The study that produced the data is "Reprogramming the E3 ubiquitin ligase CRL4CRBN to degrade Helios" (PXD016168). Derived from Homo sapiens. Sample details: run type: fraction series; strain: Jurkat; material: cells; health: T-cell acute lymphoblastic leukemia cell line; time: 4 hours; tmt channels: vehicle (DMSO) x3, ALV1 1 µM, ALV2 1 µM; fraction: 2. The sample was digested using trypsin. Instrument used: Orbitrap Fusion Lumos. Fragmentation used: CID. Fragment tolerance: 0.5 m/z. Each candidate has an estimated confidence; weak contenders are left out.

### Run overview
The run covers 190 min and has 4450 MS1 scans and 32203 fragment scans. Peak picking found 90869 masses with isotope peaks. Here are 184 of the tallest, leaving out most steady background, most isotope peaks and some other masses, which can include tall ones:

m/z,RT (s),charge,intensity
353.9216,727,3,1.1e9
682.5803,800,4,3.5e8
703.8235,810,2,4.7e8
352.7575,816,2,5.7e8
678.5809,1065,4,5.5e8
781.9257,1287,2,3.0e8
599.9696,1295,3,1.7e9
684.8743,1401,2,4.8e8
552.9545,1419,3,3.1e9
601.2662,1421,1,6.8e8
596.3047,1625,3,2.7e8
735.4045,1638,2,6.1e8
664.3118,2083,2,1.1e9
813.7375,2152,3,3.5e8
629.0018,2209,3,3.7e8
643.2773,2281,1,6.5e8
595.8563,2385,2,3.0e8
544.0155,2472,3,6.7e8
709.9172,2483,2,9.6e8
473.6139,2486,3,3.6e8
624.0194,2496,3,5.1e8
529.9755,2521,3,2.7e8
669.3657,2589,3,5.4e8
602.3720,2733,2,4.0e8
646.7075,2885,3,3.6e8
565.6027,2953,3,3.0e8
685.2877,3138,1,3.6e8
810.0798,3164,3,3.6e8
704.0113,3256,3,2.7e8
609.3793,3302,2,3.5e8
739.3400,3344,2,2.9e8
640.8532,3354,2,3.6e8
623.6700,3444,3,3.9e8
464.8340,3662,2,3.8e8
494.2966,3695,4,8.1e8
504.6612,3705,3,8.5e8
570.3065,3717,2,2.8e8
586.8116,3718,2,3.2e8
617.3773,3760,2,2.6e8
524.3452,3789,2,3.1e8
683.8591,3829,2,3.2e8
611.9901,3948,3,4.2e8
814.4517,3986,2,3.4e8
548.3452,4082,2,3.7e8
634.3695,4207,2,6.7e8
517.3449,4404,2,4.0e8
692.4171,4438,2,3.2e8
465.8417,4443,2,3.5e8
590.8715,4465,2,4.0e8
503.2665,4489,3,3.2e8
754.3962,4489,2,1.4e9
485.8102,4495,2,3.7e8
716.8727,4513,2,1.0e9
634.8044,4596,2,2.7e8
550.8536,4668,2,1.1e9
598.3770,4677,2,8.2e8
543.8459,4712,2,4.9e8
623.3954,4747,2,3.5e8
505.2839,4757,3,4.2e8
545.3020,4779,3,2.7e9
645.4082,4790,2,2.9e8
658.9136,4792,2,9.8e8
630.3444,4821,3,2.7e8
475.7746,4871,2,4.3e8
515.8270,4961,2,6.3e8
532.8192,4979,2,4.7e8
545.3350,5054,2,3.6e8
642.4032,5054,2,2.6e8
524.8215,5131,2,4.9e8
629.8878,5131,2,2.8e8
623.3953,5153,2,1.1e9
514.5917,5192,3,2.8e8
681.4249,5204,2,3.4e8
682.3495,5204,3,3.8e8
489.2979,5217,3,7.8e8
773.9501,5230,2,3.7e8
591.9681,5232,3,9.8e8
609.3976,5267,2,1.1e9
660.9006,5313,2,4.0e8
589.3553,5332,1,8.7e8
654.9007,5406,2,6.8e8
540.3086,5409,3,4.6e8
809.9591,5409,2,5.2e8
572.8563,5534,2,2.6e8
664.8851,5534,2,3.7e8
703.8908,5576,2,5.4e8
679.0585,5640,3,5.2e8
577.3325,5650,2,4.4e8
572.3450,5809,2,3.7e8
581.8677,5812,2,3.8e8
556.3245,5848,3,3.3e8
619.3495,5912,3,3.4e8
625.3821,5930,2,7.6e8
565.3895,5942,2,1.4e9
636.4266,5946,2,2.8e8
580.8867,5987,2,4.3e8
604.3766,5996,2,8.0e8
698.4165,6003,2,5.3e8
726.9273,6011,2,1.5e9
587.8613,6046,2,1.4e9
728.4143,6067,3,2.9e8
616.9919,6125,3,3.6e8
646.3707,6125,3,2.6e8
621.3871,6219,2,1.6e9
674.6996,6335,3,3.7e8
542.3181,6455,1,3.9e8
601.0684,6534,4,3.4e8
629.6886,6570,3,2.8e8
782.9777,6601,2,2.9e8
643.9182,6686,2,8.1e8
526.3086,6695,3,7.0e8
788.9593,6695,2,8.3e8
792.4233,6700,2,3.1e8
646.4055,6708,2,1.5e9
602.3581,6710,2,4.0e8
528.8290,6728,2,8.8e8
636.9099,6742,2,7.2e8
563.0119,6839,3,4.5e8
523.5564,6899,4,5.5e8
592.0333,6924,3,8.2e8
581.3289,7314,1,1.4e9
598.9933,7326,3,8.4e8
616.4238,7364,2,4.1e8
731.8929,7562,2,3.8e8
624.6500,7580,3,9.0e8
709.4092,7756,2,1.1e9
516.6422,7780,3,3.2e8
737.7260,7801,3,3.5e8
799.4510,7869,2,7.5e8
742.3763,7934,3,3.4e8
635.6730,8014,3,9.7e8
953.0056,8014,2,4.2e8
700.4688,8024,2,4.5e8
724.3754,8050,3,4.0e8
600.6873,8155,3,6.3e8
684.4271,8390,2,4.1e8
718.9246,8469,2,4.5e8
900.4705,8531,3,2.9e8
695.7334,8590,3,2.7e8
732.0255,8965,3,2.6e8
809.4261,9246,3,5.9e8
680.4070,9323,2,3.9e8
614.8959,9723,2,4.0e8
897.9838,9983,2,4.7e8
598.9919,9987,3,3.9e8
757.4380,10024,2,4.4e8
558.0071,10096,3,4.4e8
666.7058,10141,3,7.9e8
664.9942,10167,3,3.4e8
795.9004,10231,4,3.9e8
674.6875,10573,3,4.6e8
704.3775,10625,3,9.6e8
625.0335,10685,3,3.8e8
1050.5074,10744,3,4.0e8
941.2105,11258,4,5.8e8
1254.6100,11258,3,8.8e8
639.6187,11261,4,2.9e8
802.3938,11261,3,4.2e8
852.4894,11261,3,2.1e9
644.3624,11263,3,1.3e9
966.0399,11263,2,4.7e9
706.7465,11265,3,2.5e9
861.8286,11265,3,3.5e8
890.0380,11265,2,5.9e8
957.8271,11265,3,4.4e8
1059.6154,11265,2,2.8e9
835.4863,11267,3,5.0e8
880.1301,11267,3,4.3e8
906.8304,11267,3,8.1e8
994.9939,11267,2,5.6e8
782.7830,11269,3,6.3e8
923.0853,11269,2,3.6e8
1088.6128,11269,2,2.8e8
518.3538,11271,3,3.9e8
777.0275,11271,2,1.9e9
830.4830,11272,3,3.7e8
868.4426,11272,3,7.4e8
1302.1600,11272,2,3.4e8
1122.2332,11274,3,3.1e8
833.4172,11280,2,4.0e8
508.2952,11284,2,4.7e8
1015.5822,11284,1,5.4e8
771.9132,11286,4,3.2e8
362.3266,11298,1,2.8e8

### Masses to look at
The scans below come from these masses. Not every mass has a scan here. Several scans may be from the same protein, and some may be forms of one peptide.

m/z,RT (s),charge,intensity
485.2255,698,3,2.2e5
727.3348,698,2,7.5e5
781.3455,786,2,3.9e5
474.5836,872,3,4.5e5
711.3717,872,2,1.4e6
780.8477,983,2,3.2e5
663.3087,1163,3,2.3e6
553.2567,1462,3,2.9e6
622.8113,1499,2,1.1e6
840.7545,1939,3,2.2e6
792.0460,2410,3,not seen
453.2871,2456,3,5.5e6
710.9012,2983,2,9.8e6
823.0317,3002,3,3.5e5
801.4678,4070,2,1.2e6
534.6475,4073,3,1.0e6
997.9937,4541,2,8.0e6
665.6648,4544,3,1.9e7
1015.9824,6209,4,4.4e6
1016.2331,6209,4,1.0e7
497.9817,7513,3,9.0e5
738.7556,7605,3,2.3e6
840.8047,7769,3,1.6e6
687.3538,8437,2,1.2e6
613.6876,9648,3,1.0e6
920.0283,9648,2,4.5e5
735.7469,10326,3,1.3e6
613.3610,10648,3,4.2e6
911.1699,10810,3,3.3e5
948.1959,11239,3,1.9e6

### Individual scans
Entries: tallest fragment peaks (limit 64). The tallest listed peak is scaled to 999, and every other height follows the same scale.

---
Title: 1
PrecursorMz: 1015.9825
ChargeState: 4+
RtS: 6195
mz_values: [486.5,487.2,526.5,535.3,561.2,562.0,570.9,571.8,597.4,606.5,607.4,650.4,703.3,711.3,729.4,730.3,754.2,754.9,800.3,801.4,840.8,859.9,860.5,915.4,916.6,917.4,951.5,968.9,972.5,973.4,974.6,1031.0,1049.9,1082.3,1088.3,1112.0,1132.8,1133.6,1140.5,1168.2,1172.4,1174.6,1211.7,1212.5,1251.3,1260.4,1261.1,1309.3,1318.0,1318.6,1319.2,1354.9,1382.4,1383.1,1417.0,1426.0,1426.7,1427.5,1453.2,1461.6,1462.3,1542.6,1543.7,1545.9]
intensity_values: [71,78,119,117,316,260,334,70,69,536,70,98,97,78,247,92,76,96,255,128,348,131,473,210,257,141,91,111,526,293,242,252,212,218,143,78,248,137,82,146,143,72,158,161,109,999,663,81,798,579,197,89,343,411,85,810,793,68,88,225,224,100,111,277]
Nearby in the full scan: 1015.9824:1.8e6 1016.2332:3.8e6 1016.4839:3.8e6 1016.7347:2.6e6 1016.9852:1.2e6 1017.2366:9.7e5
Potential peptides:
  (+229.16)-DSEPAADGPAASEDPSATESDLPNPHVGEVSVLSSGSPR [90%]
From: Histone-lysine N-methyltransferase 2D (KMT2D, O14686)
Assigned peaks: 703.3 y7, 1174.6 y12, 754.2 y15++, 916.6 y18++, 1082.3 y21++, 1132.8 y22++, 1168.2 y23++, 1260.4 y25++, 840.8 y25+++, 1318.0 y26++, 1382.4 y27++, 1426.0 y28++, 1461.6 y29++, 561.2 b3, 729.4 b5, 800.3 b6, 915.4 b7, 972.5 b8, 1140.5 b10, 570.9 b10++, 606.5 b11++, 1542.6 b14, 1172.4 b22++, 1251.3 y25-H2O++, 711.3 b5-H2O, 730.3 b5 13C, 801.4 b6 13C, 973.4 b8 13C, 1543.7 b14 13C

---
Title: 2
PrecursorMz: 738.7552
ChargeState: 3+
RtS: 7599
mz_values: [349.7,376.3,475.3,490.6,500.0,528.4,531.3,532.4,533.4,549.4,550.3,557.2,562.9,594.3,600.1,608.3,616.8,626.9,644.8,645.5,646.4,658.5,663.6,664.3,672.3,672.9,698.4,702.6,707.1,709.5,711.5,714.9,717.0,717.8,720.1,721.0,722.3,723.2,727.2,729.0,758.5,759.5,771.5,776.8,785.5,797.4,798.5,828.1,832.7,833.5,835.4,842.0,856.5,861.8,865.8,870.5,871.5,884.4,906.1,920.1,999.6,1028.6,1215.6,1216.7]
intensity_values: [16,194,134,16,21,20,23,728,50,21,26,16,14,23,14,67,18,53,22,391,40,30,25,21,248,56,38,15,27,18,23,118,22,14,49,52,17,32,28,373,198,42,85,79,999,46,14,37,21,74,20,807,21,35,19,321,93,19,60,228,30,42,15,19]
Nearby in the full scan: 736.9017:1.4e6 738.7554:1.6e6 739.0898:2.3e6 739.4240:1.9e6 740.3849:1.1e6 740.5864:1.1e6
Potential peptides:
  (+229.16)-VMTHVSNGC(+57.02)QLLLGVK(+229.16) [99%]
From: Transcription factor JunB (JUNB, P17275)
Assigned peaks: 376.3 y1, 475.3 y2, 532.4 y3, 645.5 y4, 758.5 y5, 999.6 y7, 1216.7 y9, 698.4 b4, 797.4 b5, 1215.6 b9, 608.3 b9++, 672.3 b10++, 729.0 b11++, 785.5 b12++, 842.0 b13++, 870.5 b14++, 920.1 b15++, 856.5 a6, 646.4 y4 13C, 759.5 y5 13C, 798.5 b5 13C

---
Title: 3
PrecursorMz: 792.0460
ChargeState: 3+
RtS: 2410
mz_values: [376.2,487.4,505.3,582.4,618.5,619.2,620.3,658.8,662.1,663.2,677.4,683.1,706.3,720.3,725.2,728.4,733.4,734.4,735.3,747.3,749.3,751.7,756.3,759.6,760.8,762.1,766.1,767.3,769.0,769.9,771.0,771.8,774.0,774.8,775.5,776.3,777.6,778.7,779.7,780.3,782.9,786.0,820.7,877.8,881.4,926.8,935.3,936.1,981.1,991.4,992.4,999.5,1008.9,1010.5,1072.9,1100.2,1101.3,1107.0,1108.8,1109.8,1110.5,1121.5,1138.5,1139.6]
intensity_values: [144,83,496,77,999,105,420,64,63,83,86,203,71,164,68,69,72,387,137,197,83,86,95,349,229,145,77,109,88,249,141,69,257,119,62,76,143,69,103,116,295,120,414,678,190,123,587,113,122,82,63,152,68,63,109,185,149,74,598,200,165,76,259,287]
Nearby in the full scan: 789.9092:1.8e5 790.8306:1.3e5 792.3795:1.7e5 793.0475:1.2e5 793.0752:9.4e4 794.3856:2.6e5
Potential peptides:
  (+229.16)-FQN(+0.98)DRTEDEQFNDEK(+229.16) [40%]
  (+229.16)-FQNDRTEDEQFN(+0.98)DEK(+229.16) [30%]
  (+229.16)-FQNDRTEDEQ(+0.98)FNDEK(+229.16) [15%]
The doubt is over which residue is modified.
From: Calcium-binding protein 39 (CAB39, Q9Y376)
Assigned peaks for the leading candidate: 376.2 y1, 734.4 y4, 881.4 y5, 1138.5 y7, 999.5 y14++, 1121.5 b7, 747.3 b10++, 733.4 y10-H2O++, 505.3 y2 or b2, 620.3 y3 or b3, 820.7 y11++ or b11++, 877.8 y12++ or b12++, 935.3 y13++ or b13++, 786.0 precursor-H2O+++

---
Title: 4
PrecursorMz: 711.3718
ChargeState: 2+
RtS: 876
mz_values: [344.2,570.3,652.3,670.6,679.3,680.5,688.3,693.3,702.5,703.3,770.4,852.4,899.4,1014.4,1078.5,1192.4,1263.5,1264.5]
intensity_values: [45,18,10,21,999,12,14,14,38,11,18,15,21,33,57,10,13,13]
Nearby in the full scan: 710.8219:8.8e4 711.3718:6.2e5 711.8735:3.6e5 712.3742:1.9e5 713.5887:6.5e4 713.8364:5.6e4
Potential peptides:
  (+229.16)-NPEAEEM(+15.99)K(+229.16) [90%]
From: CUE domain-containing protein 2 (CUEDC2, Q9H467)
Assigned peaks: 652.3 y3, 1078.5 y7, 344.2 b1, 570.3 b3, 770.4 b5, 899.4 b6, 702.5 precursor-H2O++

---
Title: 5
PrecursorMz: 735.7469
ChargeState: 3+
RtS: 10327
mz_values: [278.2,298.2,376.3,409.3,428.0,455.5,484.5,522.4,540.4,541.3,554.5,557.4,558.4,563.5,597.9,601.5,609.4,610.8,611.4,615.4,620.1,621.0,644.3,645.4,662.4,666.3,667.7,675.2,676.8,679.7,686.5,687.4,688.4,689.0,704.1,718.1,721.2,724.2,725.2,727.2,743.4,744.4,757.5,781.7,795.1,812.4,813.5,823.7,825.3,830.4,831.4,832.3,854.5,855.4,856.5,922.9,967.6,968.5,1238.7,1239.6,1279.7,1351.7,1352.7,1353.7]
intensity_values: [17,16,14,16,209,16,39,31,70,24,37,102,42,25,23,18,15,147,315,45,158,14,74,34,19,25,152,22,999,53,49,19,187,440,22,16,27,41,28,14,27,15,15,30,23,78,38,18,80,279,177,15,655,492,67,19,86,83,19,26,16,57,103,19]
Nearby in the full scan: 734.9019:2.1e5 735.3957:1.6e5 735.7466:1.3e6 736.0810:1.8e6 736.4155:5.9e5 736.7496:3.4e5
Potential peptides:
  (+229.16)-AAGWAGSPPTLLPLSPTSPR [99%]
From: Very-long-chain (3R)-3-hydroxyacyl-CoA dehydratase 1 (HACD1, B0YJ81)
Assigned peaks: 557.4 y5, 644.3 y6, 854.5 y8, 428.0 y8++, 967.6 y9, 484.5 y9++, 688.4 y13++, 615.4 b4, 686.5 b5, 743.4 b6, 830.4 b7, 563.5 b10++, 1238.7 b11, 620.1 b11++, 1351.7 b12, 676.8 b12++, 781.7 b14++, 825.3 b15++, 540.4 y5-NH3, 812.4 b7-H2O, 554.5 b10-H2O++, 610.8 b11-H2O++, 667.7 b12-H2O++, 541.3 y5-NH3 13C, 558.4 y5 13C, 645.4 y6 13C, 687.4 b5 13C, 744.4 b6 13C, 813.5 b7-H2O 13C, 831.4 b7 13C

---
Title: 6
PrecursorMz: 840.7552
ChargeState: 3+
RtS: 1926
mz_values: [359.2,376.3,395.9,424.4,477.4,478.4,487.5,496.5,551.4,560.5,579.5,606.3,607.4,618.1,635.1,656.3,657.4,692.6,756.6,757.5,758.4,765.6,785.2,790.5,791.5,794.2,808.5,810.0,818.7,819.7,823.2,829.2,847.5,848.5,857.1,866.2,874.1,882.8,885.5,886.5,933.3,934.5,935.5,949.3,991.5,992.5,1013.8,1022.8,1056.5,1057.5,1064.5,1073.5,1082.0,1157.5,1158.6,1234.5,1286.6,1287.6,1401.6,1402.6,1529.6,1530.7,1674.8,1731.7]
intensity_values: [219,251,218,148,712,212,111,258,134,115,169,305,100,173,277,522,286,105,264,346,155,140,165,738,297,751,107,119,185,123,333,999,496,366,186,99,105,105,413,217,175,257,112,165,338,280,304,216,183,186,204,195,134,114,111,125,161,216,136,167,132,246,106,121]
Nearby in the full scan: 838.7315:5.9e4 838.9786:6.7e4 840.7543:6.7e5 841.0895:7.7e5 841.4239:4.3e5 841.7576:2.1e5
Potential peptides:
  (+229.16)-EPSITQGNTEDQGSGPSETK(+229.16) [99%]
From: Conserved oligomeric Golgi complex subunit 2 (COG2, Q14746)
Assigned peaks: 376.3 y1, 477.4 y2, 606.3 y3, 790.5 y5, 395.9 y5++, 847.5 y6, 424.4 y6++, 934.5 y7, 991.5 y8, 496.5 y8++, 560.5 y9++, 1234.5 y10, 618.1 y10++, 818.7 y14++, 882.8 y15++, 933.3 y16++, 1082.0 y19++, 359.2 b1, 656.3 b4, 757.5 b5, 885.5 b6, 1056.5 b8, 1157.5 b9, 1286.6 b10, 1401.6 b11, 1529.6 b12, 765.6 b12++, 794.2 b13++, 866.2 b15++, 1022.8 b18++, 857.1 b15-H2O++, 478.4 y2 13C, 607.4 y3 13C, 657.4 b4 13C, 758.4 b5 13C, 791.5 y5 13C, 886.5 b6 13C, 935.5 y7 13C

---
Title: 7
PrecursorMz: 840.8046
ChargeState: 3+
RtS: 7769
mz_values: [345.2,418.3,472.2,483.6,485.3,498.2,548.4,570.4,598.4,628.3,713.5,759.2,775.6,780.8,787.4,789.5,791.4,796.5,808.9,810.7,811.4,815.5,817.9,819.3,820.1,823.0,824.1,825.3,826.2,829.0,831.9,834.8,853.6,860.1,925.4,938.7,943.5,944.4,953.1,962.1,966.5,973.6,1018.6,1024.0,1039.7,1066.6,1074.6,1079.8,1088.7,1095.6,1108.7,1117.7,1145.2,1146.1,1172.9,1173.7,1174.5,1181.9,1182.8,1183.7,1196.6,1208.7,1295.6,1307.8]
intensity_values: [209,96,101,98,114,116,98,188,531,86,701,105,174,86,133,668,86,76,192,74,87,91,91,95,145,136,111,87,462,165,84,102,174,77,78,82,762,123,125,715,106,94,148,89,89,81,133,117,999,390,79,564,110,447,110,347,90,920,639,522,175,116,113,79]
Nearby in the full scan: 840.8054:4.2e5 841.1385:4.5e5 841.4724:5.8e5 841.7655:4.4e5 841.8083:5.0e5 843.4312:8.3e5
Potential peptides:
  (+229.16)-GPTLPTGLELVNRPPSSTELGR [99%]
From: Histone-lysine N-methyltransferase 2D (KMT2D, O14686)
Assigned peaks: 345.2 y3, 943.5 y9, 472.2 y9++, 713.5 y13++, 962.1 y18++, 1018.6 y19++, 1117.7 y21++, 485.3 b3, 598.4 b4, 796.5 b6, 853.6 b7, 966.5 b8, 1095.6 b9, 1208.7 b10, 1307.8 b11, 789.5 b13++, 973.6 b17++, 1024.0 b18++, 1088.7 b19++, 1145.2 b20++, 1173.7 b21++, 925.4 y9-H2O, 1196.6 y11-NH3, 1108.7 y21-H2O++, 829.0 b14-H2O++, 1079.8 b19-H2O++, 570.4 a4, 944.4 y9 13C

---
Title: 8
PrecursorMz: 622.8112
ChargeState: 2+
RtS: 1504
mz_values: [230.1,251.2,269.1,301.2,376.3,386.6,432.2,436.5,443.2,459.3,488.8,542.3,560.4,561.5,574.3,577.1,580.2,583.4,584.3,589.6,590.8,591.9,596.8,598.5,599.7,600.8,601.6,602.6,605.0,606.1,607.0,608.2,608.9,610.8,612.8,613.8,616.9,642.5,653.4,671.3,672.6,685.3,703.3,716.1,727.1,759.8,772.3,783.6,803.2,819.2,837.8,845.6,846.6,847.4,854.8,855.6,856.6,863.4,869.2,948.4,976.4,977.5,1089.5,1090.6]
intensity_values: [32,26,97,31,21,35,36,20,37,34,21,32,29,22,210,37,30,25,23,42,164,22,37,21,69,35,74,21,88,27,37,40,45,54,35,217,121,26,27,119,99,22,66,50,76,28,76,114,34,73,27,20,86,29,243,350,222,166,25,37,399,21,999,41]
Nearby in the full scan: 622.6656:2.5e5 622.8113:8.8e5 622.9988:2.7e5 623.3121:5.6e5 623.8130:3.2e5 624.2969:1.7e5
Potential peptides:
  (+229.16)-TQDEC(+57.02)ILH [99%]
From: SWI/SNF complex subunit SMARCC1 (SMARCC1, Q92922) (or a close relative)
Assigned peaks: 269.1 y2, 542.3 y4, 671.3 y5, 459.3 b2, 574.3 b3, 703.3 b4, 863.4 b5, 976.4 b6, 1089.5 b7, 251.2 y2-H2O, 653.4 y5-H2O, 685.3 b4-H2O, 948.4 a6, 613.8 precursor-H2O++, 977.5 b6 13C, 1090.6 b7 13C

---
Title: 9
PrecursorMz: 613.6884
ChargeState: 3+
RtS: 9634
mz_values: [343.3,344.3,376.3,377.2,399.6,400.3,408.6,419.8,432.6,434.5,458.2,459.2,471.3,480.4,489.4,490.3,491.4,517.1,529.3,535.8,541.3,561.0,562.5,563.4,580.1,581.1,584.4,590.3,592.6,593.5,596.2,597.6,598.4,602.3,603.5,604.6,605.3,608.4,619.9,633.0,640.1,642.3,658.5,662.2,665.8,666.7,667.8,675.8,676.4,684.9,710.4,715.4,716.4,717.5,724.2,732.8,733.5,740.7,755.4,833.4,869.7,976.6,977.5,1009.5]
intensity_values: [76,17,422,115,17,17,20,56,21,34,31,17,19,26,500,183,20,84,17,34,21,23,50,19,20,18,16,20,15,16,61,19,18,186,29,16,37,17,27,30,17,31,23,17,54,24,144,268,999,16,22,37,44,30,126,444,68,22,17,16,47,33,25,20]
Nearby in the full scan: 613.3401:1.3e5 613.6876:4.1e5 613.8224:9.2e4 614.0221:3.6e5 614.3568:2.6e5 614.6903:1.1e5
Potential peptides:
  (+229.16)-LPTSSTC(+57.02)FNLLK(+229.16) [99%]
From: Ubiquitin-protein ligase E3B (UBE3B, Q7Z3V4)
Assigned peaks: 376.3 y1, 489.4 y2, 602.3 y3, 716.4 y4, 343.3 b1, 541.3 b3, 715.4 b5, 976.6 b7, 675.8 b10++, 732.8 b11++, 377.2 y1 13C, 490.3 y2 13C, 603.5 y3 13C, 977.5 b7 13C

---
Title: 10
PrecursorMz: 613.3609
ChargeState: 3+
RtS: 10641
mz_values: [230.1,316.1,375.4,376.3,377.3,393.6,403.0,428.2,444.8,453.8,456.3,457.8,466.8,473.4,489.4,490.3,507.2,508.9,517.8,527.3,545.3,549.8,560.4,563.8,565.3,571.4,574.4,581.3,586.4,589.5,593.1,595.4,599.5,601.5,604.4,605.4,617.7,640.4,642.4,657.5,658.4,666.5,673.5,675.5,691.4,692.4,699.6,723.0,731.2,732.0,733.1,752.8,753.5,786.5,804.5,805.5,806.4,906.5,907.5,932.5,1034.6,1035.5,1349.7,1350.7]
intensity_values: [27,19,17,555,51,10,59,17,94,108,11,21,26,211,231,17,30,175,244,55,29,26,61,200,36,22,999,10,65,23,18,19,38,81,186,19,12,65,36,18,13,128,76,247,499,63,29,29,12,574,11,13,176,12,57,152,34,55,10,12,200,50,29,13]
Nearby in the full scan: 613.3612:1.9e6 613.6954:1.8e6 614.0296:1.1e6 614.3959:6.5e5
Potential peptides:
  (+229.16)-LLDAYTQISDLK(+229.16) [99%]
From: M-phase phosphoprotein 9 (MPHOSPH9, Q99550)
Assigned peaks: 376.3 y1, 489.4 y2, 604.4 y3, 691.4 y4, 804.5 y5, 403.0 y5++, 932.5 y6, 466.8 y6++, 456.3 b2, 571.4 b3, 642.4 b4, 805.5 b5, 906.5 b6, 453.8 b6++, 1034.6 b7, 574.4 b8++, 1349.7 b10, 675.5 b10++, 732.0 b11++, 586.4 y3-H2O, 673.5 y4-H2O, 457.8 y6-H2O++, 444.8 b6-H2O++, 565.3 b8-H2O++, 666.5 b10-H2O++, 723.0 b11-H2O++, 517.8 b7++ or y7++, 377.3 y1 13C, 490.3 y2 13C, 605.4 y3 13C, 692.4 y4 13C, 806.4 b5 13C, 907.5 b6 13C, 1035.5 b7 13C, 1350.7 b10 13C

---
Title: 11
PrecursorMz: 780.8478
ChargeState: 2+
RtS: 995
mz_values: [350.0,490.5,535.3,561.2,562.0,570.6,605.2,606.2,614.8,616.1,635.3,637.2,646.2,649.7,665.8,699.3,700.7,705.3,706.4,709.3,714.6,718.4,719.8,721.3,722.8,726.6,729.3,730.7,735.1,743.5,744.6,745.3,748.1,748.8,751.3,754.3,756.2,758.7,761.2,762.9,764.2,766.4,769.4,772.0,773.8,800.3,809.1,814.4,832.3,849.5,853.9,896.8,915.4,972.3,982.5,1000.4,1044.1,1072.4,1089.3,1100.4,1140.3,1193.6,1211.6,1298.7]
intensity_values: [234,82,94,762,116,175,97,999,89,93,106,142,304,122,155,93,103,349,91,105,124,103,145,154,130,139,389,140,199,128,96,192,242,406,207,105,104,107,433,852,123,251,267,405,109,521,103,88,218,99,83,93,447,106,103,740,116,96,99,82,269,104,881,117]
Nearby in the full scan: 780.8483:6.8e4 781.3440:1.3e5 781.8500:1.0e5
Against scan 1, the neutral mass is about 2500.22 Da lighter. The peaks in common include scan 1's b3, b5, b6, b7, b8 and b10.
Potential peptides:
  (+229.16)-DSEPAADGPAASED [99%]
From: Histone-lysine N-methyltransferase 2D (KMT2D, O14686)
Assigned peaks: 350.0 y3, 646.2 y7, 761.2 y8, 832.3 y9, 1000.4 y11, 561.2 b3, 729.3 b5, 800.3 b6, 915.4 b7, 972.3 b8, 1140.3 b10, 1211.6 b11, 1298.7 b12, 1193.6 b11-H2O, 772.0 precursor-H2O++

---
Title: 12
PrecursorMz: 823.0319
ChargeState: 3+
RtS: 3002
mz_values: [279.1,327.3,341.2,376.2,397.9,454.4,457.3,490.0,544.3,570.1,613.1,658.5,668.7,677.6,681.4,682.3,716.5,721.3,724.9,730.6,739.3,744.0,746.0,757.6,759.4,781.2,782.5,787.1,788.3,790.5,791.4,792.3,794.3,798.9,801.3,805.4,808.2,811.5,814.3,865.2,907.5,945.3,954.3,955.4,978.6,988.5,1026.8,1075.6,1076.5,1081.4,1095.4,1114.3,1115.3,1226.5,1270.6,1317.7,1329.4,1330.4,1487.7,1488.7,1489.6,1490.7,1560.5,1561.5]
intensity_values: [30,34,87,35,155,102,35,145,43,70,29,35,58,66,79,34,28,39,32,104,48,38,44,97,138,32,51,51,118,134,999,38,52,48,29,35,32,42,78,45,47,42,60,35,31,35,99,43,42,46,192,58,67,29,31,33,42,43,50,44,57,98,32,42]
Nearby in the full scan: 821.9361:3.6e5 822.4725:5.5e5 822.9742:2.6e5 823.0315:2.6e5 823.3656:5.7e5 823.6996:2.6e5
Potential peptides:
  (+229.16)-GAEGHLLAC(+57.02)SQC(+57.02)SQC(+57.02)YHPY [99%]
From: Histone-lysine N-methyltransferase 2D (KMT2D, O14686)
Assigned peaks: 279.1 y2, 739.3 y5, 954.3 y7, 1114.3 y8, 1329.4 y10, 1489.6 y11, 1560.5 y12, 544.3 b4, 681.4 b5, 341.2 b5++, 794.3 b6, 397.9 b6++, 907.5 b7, 454.4 b7++, 978.6 b8, 490.0 b8++, 757.6 b12++, 1026.8 b16++, 1095.4 b17++, 730.6 b17+++, 721.3 y5-H2O, 791.4 b13-H2O++, 682.3 b5 13C, 955.4 y7 13C, 1330.4 y10 13C

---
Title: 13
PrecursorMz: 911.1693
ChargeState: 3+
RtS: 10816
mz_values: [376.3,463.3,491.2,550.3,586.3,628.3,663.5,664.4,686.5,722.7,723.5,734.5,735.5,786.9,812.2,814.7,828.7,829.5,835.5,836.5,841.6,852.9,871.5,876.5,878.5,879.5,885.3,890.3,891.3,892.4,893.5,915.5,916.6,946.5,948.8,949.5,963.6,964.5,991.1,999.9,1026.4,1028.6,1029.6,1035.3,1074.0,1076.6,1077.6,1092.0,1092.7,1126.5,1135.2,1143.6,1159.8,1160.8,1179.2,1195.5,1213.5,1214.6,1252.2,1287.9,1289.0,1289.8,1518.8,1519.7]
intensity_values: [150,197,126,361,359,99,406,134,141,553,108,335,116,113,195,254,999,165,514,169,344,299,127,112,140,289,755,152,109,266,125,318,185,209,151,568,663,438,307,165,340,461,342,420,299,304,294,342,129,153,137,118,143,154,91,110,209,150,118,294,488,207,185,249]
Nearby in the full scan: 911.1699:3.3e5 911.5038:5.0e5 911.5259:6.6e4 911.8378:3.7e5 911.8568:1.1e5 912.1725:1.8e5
Potential peptides:
  (+229.16)-ALGDLTDLPTYEHIQTALSSK(+229.16) [99%]
From: Mitochondrial-processing peptidase subunit alpha (PMPCA, Q10713)
Assigned peaks: 376.3 y1, 463.3 y2, 550.3 y3, 663.5 y4, 734.5 y5, 835.5 y6, 963.6 y7, 1076.6 y8, 852.9 y13++, 1074.0 y17++, 1159.8 y19++, 586.3 b4, 915.5 b7, 1028.6 b8, 1518.8 b12, 828.7 b13++, 885.3 b14++, 999.9 b16++, 1035.3 b17++, 1092.0 b18++, 1135.2 b19++, 946.5 y7-NH3, 686.5 b11-H2O++, 664.4 y4 13C, 735.5 y5 13C, 836.5 y6 13C, 916.6 b7 13C, 964.5 y7 13C, 1029.6 b8 13C

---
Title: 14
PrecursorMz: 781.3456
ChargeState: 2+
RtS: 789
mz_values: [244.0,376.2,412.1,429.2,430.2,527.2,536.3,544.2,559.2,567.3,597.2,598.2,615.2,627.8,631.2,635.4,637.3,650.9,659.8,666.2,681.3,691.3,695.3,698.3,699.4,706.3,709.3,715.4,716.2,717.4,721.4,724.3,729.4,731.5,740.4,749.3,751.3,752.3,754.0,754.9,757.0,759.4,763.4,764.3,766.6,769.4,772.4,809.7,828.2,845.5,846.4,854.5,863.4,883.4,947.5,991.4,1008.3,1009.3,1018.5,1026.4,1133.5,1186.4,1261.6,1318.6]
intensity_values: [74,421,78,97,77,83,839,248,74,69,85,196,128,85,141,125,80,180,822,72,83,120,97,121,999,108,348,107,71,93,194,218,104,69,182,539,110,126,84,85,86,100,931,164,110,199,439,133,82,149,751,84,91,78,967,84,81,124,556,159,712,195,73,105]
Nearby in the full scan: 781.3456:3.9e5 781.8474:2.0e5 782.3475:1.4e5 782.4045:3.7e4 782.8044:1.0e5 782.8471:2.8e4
Potential peptides:
  NEGQDATM(+15.99)YC(+57.02)K(+229.16) [99%]
From: Neuroplastin (NPTN, Q9Y639)
Assigned peaks: 376.2 y1, 536.3 y2, 699.4 y3, 846.4 y4, 947.5 y5, 1018.5 y6, 1133.5 y7, 567.3 y7++, 1261.6 y8, 631.2 y8++, 1318.6 y9, 659.8 y9++, 724.3 y10++, 244.0 b2, 429.2 b4, 544.2 b5, 615.2 b6, 863.4 b8, 1026.4 b9, 1186.4 b10, 681.3 y3-H2O, 412.1 b4-NH3, 527.2 b5-NH3, 597.2 b6-H2O, 598.2 b6-NH3, 698.3 b7-H2O, 1008.3 b9-H2O, 772.4 precursor-H2O++

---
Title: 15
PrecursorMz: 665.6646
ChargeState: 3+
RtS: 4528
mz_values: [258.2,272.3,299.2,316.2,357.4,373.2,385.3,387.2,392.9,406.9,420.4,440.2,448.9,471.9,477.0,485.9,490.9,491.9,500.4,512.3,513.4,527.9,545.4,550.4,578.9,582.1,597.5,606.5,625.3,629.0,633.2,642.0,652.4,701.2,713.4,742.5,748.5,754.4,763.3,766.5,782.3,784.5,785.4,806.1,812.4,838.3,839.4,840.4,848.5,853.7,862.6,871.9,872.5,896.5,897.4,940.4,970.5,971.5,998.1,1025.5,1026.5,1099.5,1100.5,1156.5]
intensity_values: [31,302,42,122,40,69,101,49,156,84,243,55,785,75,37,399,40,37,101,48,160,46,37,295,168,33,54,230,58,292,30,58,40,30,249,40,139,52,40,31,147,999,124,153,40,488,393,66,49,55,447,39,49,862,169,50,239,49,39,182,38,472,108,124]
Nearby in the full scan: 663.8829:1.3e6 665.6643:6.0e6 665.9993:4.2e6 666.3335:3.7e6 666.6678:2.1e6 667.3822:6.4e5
Potential peptides:
  (+229.16)-EEGPAAWEGPNQDLPR [99%]
From: CUE domain-containing protein 2 (CUEDC2, Q9H467)
Assigned peaks: 272.3 y2, 385.3 y3, 500.4 y4, 742.5 y6, 839.4 y7, 420.4 y7++, 896.5 y8, 448.9 y8++, 1025.5 y9, 513.4 y9++, 606.5 y10++, 642.0 y11++, 754.4 y14++, 545.4 b3, 713.4 b5, 784.5 b6, 392.9 b6++, 970.5 b7, 485.9 b7++, 1099.5 b8, 550.4 b8++, 1156.5 b9, 578.9 b9++, 748.5 b12++, 806.1 b13++, 862.6 b14++, 766.5 b6-H2O, 785.4 b6 13C, 840.4 y7 13C, 897.4 y8 13C, 971.5 b7 13C, 1026.5 y9 13C, 1100.5 b8 13C

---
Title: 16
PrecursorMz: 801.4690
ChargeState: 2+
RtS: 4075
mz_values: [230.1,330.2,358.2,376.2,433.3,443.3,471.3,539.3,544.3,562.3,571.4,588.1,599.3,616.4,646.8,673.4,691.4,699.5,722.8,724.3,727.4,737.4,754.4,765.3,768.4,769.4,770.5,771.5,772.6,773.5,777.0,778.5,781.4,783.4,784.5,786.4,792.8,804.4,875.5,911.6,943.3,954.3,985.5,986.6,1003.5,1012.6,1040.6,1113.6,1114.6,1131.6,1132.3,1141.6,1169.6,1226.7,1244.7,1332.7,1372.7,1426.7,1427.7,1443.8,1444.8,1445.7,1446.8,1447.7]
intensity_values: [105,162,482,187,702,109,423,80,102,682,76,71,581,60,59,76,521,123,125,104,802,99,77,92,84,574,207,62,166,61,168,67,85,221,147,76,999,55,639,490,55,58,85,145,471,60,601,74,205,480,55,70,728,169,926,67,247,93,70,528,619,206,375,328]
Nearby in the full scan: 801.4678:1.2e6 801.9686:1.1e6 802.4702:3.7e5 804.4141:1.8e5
Potential peptides:
  (+229.16)-QLQQALEEGK(+229.16) [99%]
From: Non-homologous end joining factor IFFO1 (IFFO1, Q0D2I5)
Assigned peaks: 376.2 y1, 433.3 y2, 562.3 y3, 691.4 y4, 804.4 y5, 875.5 y6, 1003.5 y7, 1131.6 y8, 1244.7 y9, 358.2 b1, 471.3 b2, 599.3 b3, 727.4 b4, 911.6 b6, 1040.6 b7, 1169.6 b8, 544.3 y3-H2O, 673.4 y4-H2O, 786.4 y5-H2O, 985.5 y7-H2O, 986.6 y7-NH3, 1113.6 y8-H2O, 1114.6 y8-NH3, 781.4 b5-NH3, 330.2 a1, 443.3 a2, 571.4 a3, 699.5 a4, 1012.6 a7, 1141.6 a8, 1226.7 b9 or y9-H2O, 792.8 precursor-H2O++

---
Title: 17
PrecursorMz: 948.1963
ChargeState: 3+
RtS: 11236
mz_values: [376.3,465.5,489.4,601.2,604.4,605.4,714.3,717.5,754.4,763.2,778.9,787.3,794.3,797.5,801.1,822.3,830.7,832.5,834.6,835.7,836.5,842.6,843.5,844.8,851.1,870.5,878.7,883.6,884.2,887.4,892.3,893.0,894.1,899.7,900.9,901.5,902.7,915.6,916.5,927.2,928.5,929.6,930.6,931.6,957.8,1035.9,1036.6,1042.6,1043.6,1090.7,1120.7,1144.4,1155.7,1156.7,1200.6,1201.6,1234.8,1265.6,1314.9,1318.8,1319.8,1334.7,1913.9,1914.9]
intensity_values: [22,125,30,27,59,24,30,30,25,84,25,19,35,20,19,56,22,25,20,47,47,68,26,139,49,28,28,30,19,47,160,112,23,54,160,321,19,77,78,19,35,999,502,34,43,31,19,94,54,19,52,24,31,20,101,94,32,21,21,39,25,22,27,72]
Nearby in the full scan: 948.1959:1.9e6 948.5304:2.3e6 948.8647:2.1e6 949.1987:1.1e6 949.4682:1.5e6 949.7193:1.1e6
Potential peptides:
  TLVQNNC(+57.02)LTRPNIYLIPDIDLK(+229.16) [99%]
From: SWI/SNF complex subunit SMARCC1 (SMARCC1, Q92922)
Assigned peaks: 376.3 y1, 489.4 y2, 604.4 y3, 717.5 y4, 832.5 y5, 929.6 y6, 465.5 y6++, 1042.6 y7, 1155.7 y8, 1318.8 y9, 822.3 y12++, 1144.4 y17++, 1314.9 y20++, 1200.6 b10, 844.8 b14++, 900.9 b15++, 1913.9 b16, 957.8 b16++, 763.2 b13++ or y17+++, 605.4 y3 13C, 930.6 y6 13C, 1043.6 y7 13C, 1156.7 y8 13C, 1201.6 b10 13C, 1319.8 y9 13C

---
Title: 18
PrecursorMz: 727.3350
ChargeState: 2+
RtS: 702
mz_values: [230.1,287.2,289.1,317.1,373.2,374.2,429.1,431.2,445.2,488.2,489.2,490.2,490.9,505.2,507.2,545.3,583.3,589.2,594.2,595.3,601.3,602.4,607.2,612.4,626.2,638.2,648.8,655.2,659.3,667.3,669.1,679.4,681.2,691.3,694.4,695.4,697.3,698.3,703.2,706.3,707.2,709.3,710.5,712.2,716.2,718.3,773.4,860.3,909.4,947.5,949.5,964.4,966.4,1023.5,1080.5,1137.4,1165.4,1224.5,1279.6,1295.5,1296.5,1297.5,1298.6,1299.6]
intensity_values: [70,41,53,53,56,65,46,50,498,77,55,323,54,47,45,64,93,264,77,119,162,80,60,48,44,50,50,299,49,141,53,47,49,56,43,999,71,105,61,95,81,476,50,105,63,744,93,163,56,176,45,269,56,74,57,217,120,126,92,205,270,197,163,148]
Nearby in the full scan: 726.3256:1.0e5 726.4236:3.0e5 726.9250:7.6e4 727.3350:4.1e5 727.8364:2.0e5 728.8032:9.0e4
Potential peptides:
  (+229.16)-SGGGGGGGGSSW(+31.99)GGR [90%]
From: Heterogeneous nuclear ribonucleoprotein A0 (HNRNPA0, Q13151)
Assigned peaks: 507.2 y4, 594.2 y5, 681.2 y6, 909.4 y10, 966.4 y11, 1023.5 y12, 1080.5 y13, 1137.4 y14, 317.1 b1, 374.2 b2, 431.2 b3, 488.2 b4, 545.3 b5, 659.3 b7, 716.2 b8, 773.4 b9, 860.3 b10, 947.5 b11, 1165.4 b12, 1279.6 b14, 490.2 y4-NH3, 949.5 y11-NH3, 698.3 b8-H2O, 718.3 precursor-H2O++

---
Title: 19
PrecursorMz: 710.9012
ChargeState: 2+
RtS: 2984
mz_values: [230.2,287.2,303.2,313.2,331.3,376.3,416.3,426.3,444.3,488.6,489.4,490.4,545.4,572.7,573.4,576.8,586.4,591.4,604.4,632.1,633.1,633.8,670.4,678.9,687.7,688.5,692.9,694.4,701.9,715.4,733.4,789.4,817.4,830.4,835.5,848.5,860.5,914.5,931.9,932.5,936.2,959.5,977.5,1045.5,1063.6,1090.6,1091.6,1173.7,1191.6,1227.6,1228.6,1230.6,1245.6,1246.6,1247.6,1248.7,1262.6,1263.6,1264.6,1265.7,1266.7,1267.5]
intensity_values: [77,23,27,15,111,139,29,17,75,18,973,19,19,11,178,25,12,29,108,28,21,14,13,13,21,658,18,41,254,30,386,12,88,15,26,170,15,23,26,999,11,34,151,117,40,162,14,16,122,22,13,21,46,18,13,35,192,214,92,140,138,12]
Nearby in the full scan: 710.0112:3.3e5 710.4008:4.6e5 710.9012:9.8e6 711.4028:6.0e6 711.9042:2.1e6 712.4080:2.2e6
Potential peptides:
  (+229.16)-TIEDEDLK(+229.16) [99%]
From: Protein phosphatase 1H (PPM1H, Q9ULR3)
Assigned peaks: 376.3 y1, 489.4 y2, 604.4 y3, 733.4 y4, 848.5 y5, 977.5 y6, 1090.6 y7, 331.3 b1, 444.3 b2, 573.4 b3, 688.5 b4, 817.4 b5, 932.5 b6, 1045.5 b7, 715.4 y4-H2O, 959.5 y6-H2O, 426.3 b2-H2O, 914.5 b6-H2O, 303.2 a1, 416.3 a2, 545.4 a3, 701.9 precursor-H2O++, 490.4 y2 13C, 1091.6 y7 13C

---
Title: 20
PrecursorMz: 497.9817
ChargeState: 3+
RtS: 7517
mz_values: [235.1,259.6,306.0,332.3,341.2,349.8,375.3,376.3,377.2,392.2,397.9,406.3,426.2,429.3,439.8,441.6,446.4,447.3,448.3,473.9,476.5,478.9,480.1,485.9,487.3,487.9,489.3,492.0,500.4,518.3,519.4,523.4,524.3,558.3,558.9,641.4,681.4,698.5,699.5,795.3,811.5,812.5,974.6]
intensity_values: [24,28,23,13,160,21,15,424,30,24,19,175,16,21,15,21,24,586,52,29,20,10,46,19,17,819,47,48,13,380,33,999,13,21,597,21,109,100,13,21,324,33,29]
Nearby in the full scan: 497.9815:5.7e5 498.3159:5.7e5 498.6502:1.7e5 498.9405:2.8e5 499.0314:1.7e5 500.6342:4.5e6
Potential peptides:
  (+229.16)-IQGLGLYAAK(+229.16) [99%]
From: Histone-lysine N-methyltransferase 2D (KMT2D, O14686)
Assigned peaks: 376.3 y1, 447.3 y2, 518.3 y3, 259.6 y3++, 681.4 y4, 641.4 b4, 698.5 b5, 349.8 b5++, 811.5 b6, 406.3 b6++, 974.6 b7, 487.9 b7++, 523.4 b8++, 558.9 b9++, 429.3 y2-H2O, 492.0 precursor-H2O+++, 377.2 y1 13C, 448.3 y2 13C, 519.4 y3 13C, 699.5 b5 13C, 812.5 b6 13C

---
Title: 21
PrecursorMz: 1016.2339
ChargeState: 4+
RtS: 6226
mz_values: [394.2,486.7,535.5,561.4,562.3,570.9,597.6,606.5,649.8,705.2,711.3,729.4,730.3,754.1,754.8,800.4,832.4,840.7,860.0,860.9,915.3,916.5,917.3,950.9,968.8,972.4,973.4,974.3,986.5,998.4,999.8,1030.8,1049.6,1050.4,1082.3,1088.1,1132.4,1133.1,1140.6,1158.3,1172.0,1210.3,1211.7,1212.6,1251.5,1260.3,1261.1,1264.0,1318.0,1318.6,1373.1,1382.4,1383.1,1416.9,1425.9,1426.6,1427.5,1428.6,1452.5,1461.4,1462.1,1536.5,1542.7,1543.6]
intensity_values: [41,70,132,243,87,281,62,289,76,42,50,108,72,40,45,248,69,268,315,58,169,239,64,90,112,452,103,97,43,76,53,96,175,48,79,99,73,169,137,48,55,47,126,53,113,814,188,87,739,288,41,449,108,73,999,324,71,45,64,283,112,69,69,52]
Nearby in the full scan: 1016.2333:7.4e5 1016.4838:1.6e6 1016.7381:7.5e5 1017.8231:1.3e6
Potential peptides:
  (+229.16)-DSEPAADGPAASEDPSATESDLPNPHVGEVSVLSSGSPR at M+1 [90%]
From: Histone-lysine N-methyltransferase 2D (KMT2D, O14686)
Assigned peaks: 860.0 y17++, 916.5 y18++, 1132.4 y22++, 1260.3 y25++, 840.7 y25+++, 1318.0 y26++, 1382.4 y27++, 1425.9 y28++, 950.9 y28+++, 1461.4 y29++, 998.4 y30+++, 1030.8 y31+++, 1088.1 y33+++, 561.4 b3, 729.4 b5, 800.4 b6, 915.3 b7, 972.4 b8, 535.5 b9++, 1140.6 b10, 570.9 b10++, 606.5 b11++, 1542.7 b14, 1172.0 b22++, 1416.9 y28-H2O++, 711.3 b5-H2O, 562.3 b3 13C, 973.4 b8 13C, 1543.6 b14 13C

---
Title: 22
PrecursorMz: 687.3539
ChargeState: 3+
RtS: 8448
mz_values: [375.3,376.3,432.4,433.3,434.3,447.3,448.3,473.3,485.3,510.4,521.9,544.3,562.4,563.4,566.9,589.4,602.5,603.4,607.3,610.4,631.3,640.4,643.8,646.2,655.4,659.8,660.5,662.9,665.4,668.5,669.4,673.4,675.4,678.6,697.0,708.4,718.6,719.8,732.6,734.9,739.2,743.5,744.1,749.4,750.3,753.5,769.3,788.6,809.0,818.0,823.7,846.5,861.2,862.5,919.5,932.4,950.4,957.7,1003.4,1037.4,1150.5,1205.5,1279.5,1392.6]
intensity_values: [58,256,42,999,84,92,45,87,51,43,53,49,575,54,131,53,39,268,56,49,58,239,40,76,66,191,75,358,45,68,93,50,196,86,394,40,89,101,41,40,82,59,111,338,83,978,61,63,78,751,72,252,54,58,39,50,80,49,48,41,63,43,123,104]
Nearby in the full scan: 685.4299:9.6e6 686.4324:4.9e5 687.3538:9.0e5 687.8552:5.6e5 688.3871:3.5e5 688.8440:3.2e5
Potential peptides: unknown

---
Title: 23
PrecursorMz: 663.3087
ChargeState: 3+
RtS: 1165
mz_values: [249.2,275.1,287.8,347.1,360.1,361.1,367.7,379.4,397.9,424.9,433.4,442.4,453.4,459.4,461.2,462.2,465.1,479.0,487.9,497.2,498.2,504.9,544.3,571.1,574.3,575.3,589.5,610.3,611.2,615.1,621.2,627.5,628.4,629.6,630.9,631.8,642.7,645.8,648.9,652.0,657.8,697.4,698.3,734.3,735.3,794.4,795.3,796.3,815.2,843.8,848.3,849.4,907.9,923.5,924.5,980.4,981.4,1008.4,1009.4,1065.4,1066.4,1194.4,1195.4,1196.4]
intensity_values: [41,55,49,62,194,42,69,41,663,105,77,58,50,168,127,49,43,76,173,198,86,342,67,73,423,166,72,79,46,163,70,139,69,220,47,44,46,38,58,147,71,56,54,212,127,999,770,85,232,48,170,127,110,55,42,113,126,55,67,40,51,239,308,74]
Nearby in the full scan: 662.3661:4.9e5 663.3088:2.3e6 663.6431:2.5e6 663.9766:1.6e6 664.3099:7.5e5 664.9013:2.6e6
Potential peptides:
  (+229.16)-C(+57.02)ALC(+57.02)NC(+57.02)GEPSLHGQR [99%]
From: Histone-lysine N-methyltransferase 2D (KMT2D, O14686)
Assigned peaks: 360.1 y3, 497.2 y4, 249.2 y4++, 610.3 y5, 697.4 y6, 794.4 y7, 397.9 y7++, 923.5 y8, 980.4 y9, 627.5 y11++, 461.2 b2, 574.3 b3, 734.3 b4, 848.3 b5, 424.9 b5++, 1008.4 b6, 504.9 b6++, 1065.4 b7, 1194.4 b8, 815.2 b12++, 907.9 b14++, 361.1 y3 13C, 498.2 y4 13C, 575.3 b3 13C, 735.3 b4 13C, 924.5 y8 13C

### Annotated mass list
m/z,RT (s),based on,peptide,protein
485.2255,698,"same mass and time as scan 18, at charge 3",(+229.16)-SGGGGGGGGSSW(+31.99)GGR,HNRNPA0
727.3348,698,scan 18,(+229.16)-SGGGGGGGGSSW(+31.99)GGR,HNRNPA0
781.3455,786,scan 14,NEGQDATM(+15.99)YC(+57.02)K(+229.16),NPTN
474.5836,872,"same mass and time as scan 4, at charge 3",(+229.16)-NPEAEEM(+15.99)K(+229.16),CUEDC2
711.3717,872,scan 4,(+229.16)-NPEAEEM(+15.99)K(+229.16),CUEDC2
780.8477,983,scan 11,(+229.16)-DSEPAADGPAASED,KMT2D
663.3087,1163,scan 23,(+229.16)-C(+57.02)ALC(+57.02)NC(+57.02)GEPSLHGQR,KMT2D
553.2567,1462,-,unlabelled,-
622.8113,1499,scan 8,(+229.16)-TQDEC(+57.02)ILH,SMARCC1 (or a close relative)
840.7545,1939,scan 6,(+229.16)-EPSITQGNTEDQGSGPSETK(+229.16),COG2
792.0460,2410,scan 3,(+229.16)-FQN(+0.98)DRTEDEQFNDEK(+229.16) (site uncertain),CAB39
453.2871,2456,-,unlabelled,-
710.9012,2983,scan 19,(+229.16)-TIEDEDLK(+229.16),PPM1H
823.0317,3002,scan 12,(+229.16)-GAEGHLLAC(+57.02)SQC(+57.02)SQC(+57.02)YHPY,KMT2D
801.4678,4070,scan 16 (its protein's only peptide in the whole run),(+229.16)-QLQQALEEGK(+229.16),IFFO1 (rests on one peptide)
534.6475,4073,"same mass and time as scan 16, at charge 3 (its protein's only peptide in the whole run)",(+229.16)-QLQQALEEGK(+229.16),IFFO1 (rests on one peptide)
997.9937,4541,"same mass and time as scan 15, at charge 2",(+229.16)-EEGPAAWEGPNQDLPR,CUEDC2
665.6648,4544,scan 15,(+229.16)-EEGPAAWEGPNQDLPR,CUEDC2
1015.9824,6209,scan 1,(+229.16)-DSEPAADGPAASEDPSATESDLPNPHVGEVSVLSSGSPR,KMT2D
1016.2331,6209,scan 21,(+229.16)-DSEPAADGPAASEDPSATESDLPNPHVGEVSVLSSGSPR at M+1,KMT2D
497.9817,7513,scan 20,(+229.16)-IQGLGLYAAK(+229.16),KMT2D
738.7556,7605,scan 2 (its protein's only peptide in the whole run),(+229.16)-VMTHVSNGC(+57.02)QLLLGVK(+229.16),JUNB (rests on one peptide)
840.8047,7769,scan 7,(+229.16)-GPTLPTGLELVNRPPSSTELGR,KMT2D
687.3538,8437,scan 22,unlabelled,-
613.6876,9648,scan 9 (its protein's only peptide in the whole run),(+229.16)-LPTSSTC(+57.02)FNLLK(+229.16),UBE3B (rests on one peptide)
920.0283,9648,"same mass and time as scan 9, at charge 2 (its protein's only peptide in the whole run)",(+229.16)-LPTSSTC(+57.02)FNLLK(+229.16),UBE3B (rests on one peptide)
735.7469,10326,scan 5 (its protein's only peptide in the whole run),(+229.16)-AAGWAGSPPTLLPLSPTSPR,HACD1 (rests on one peptide)
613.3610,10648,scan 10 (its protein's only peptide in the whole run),(+229.16)-LLDAYTQISDLK(+229.16),MPHOSPH9 (rests on one peptide)
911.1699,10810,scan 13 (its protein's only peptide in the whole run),(+229.16)-ALGDLTDLPTYEHIQTALSSK(+229.16),PMPCA (rests on one peptide)
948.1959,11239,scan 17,TLVQNNC(+57.02)LTRPNIYLIPDIDLK(+229.16),SMARCC1

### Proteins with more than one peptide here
- Scans 1, 7, 11, 12, 20, 21 and 23: 6 peptides of Histone-lysine N-methyltransferase 2D (KMT2D, O14686). These scans cover residues 12-50, 66-80, 1389-1407, 2954-2975 and 5406-5415 of its 5537 residues.
- Scans 4 and 15: 2 peptides of CUE domain-containing protein 2 (CUEDC2, Q9H467). These scans cover residues 187-202 and 265-272 of its 287 residues.
- Scans 8 and 17: 2 peptides of SWI/SNF complex subunit SMARCC1 (SMARCC1, Q92922). These scans cover residues 158-179 and 653-660 of its 1105 residues. 1 of the peptides could also come from a close relative.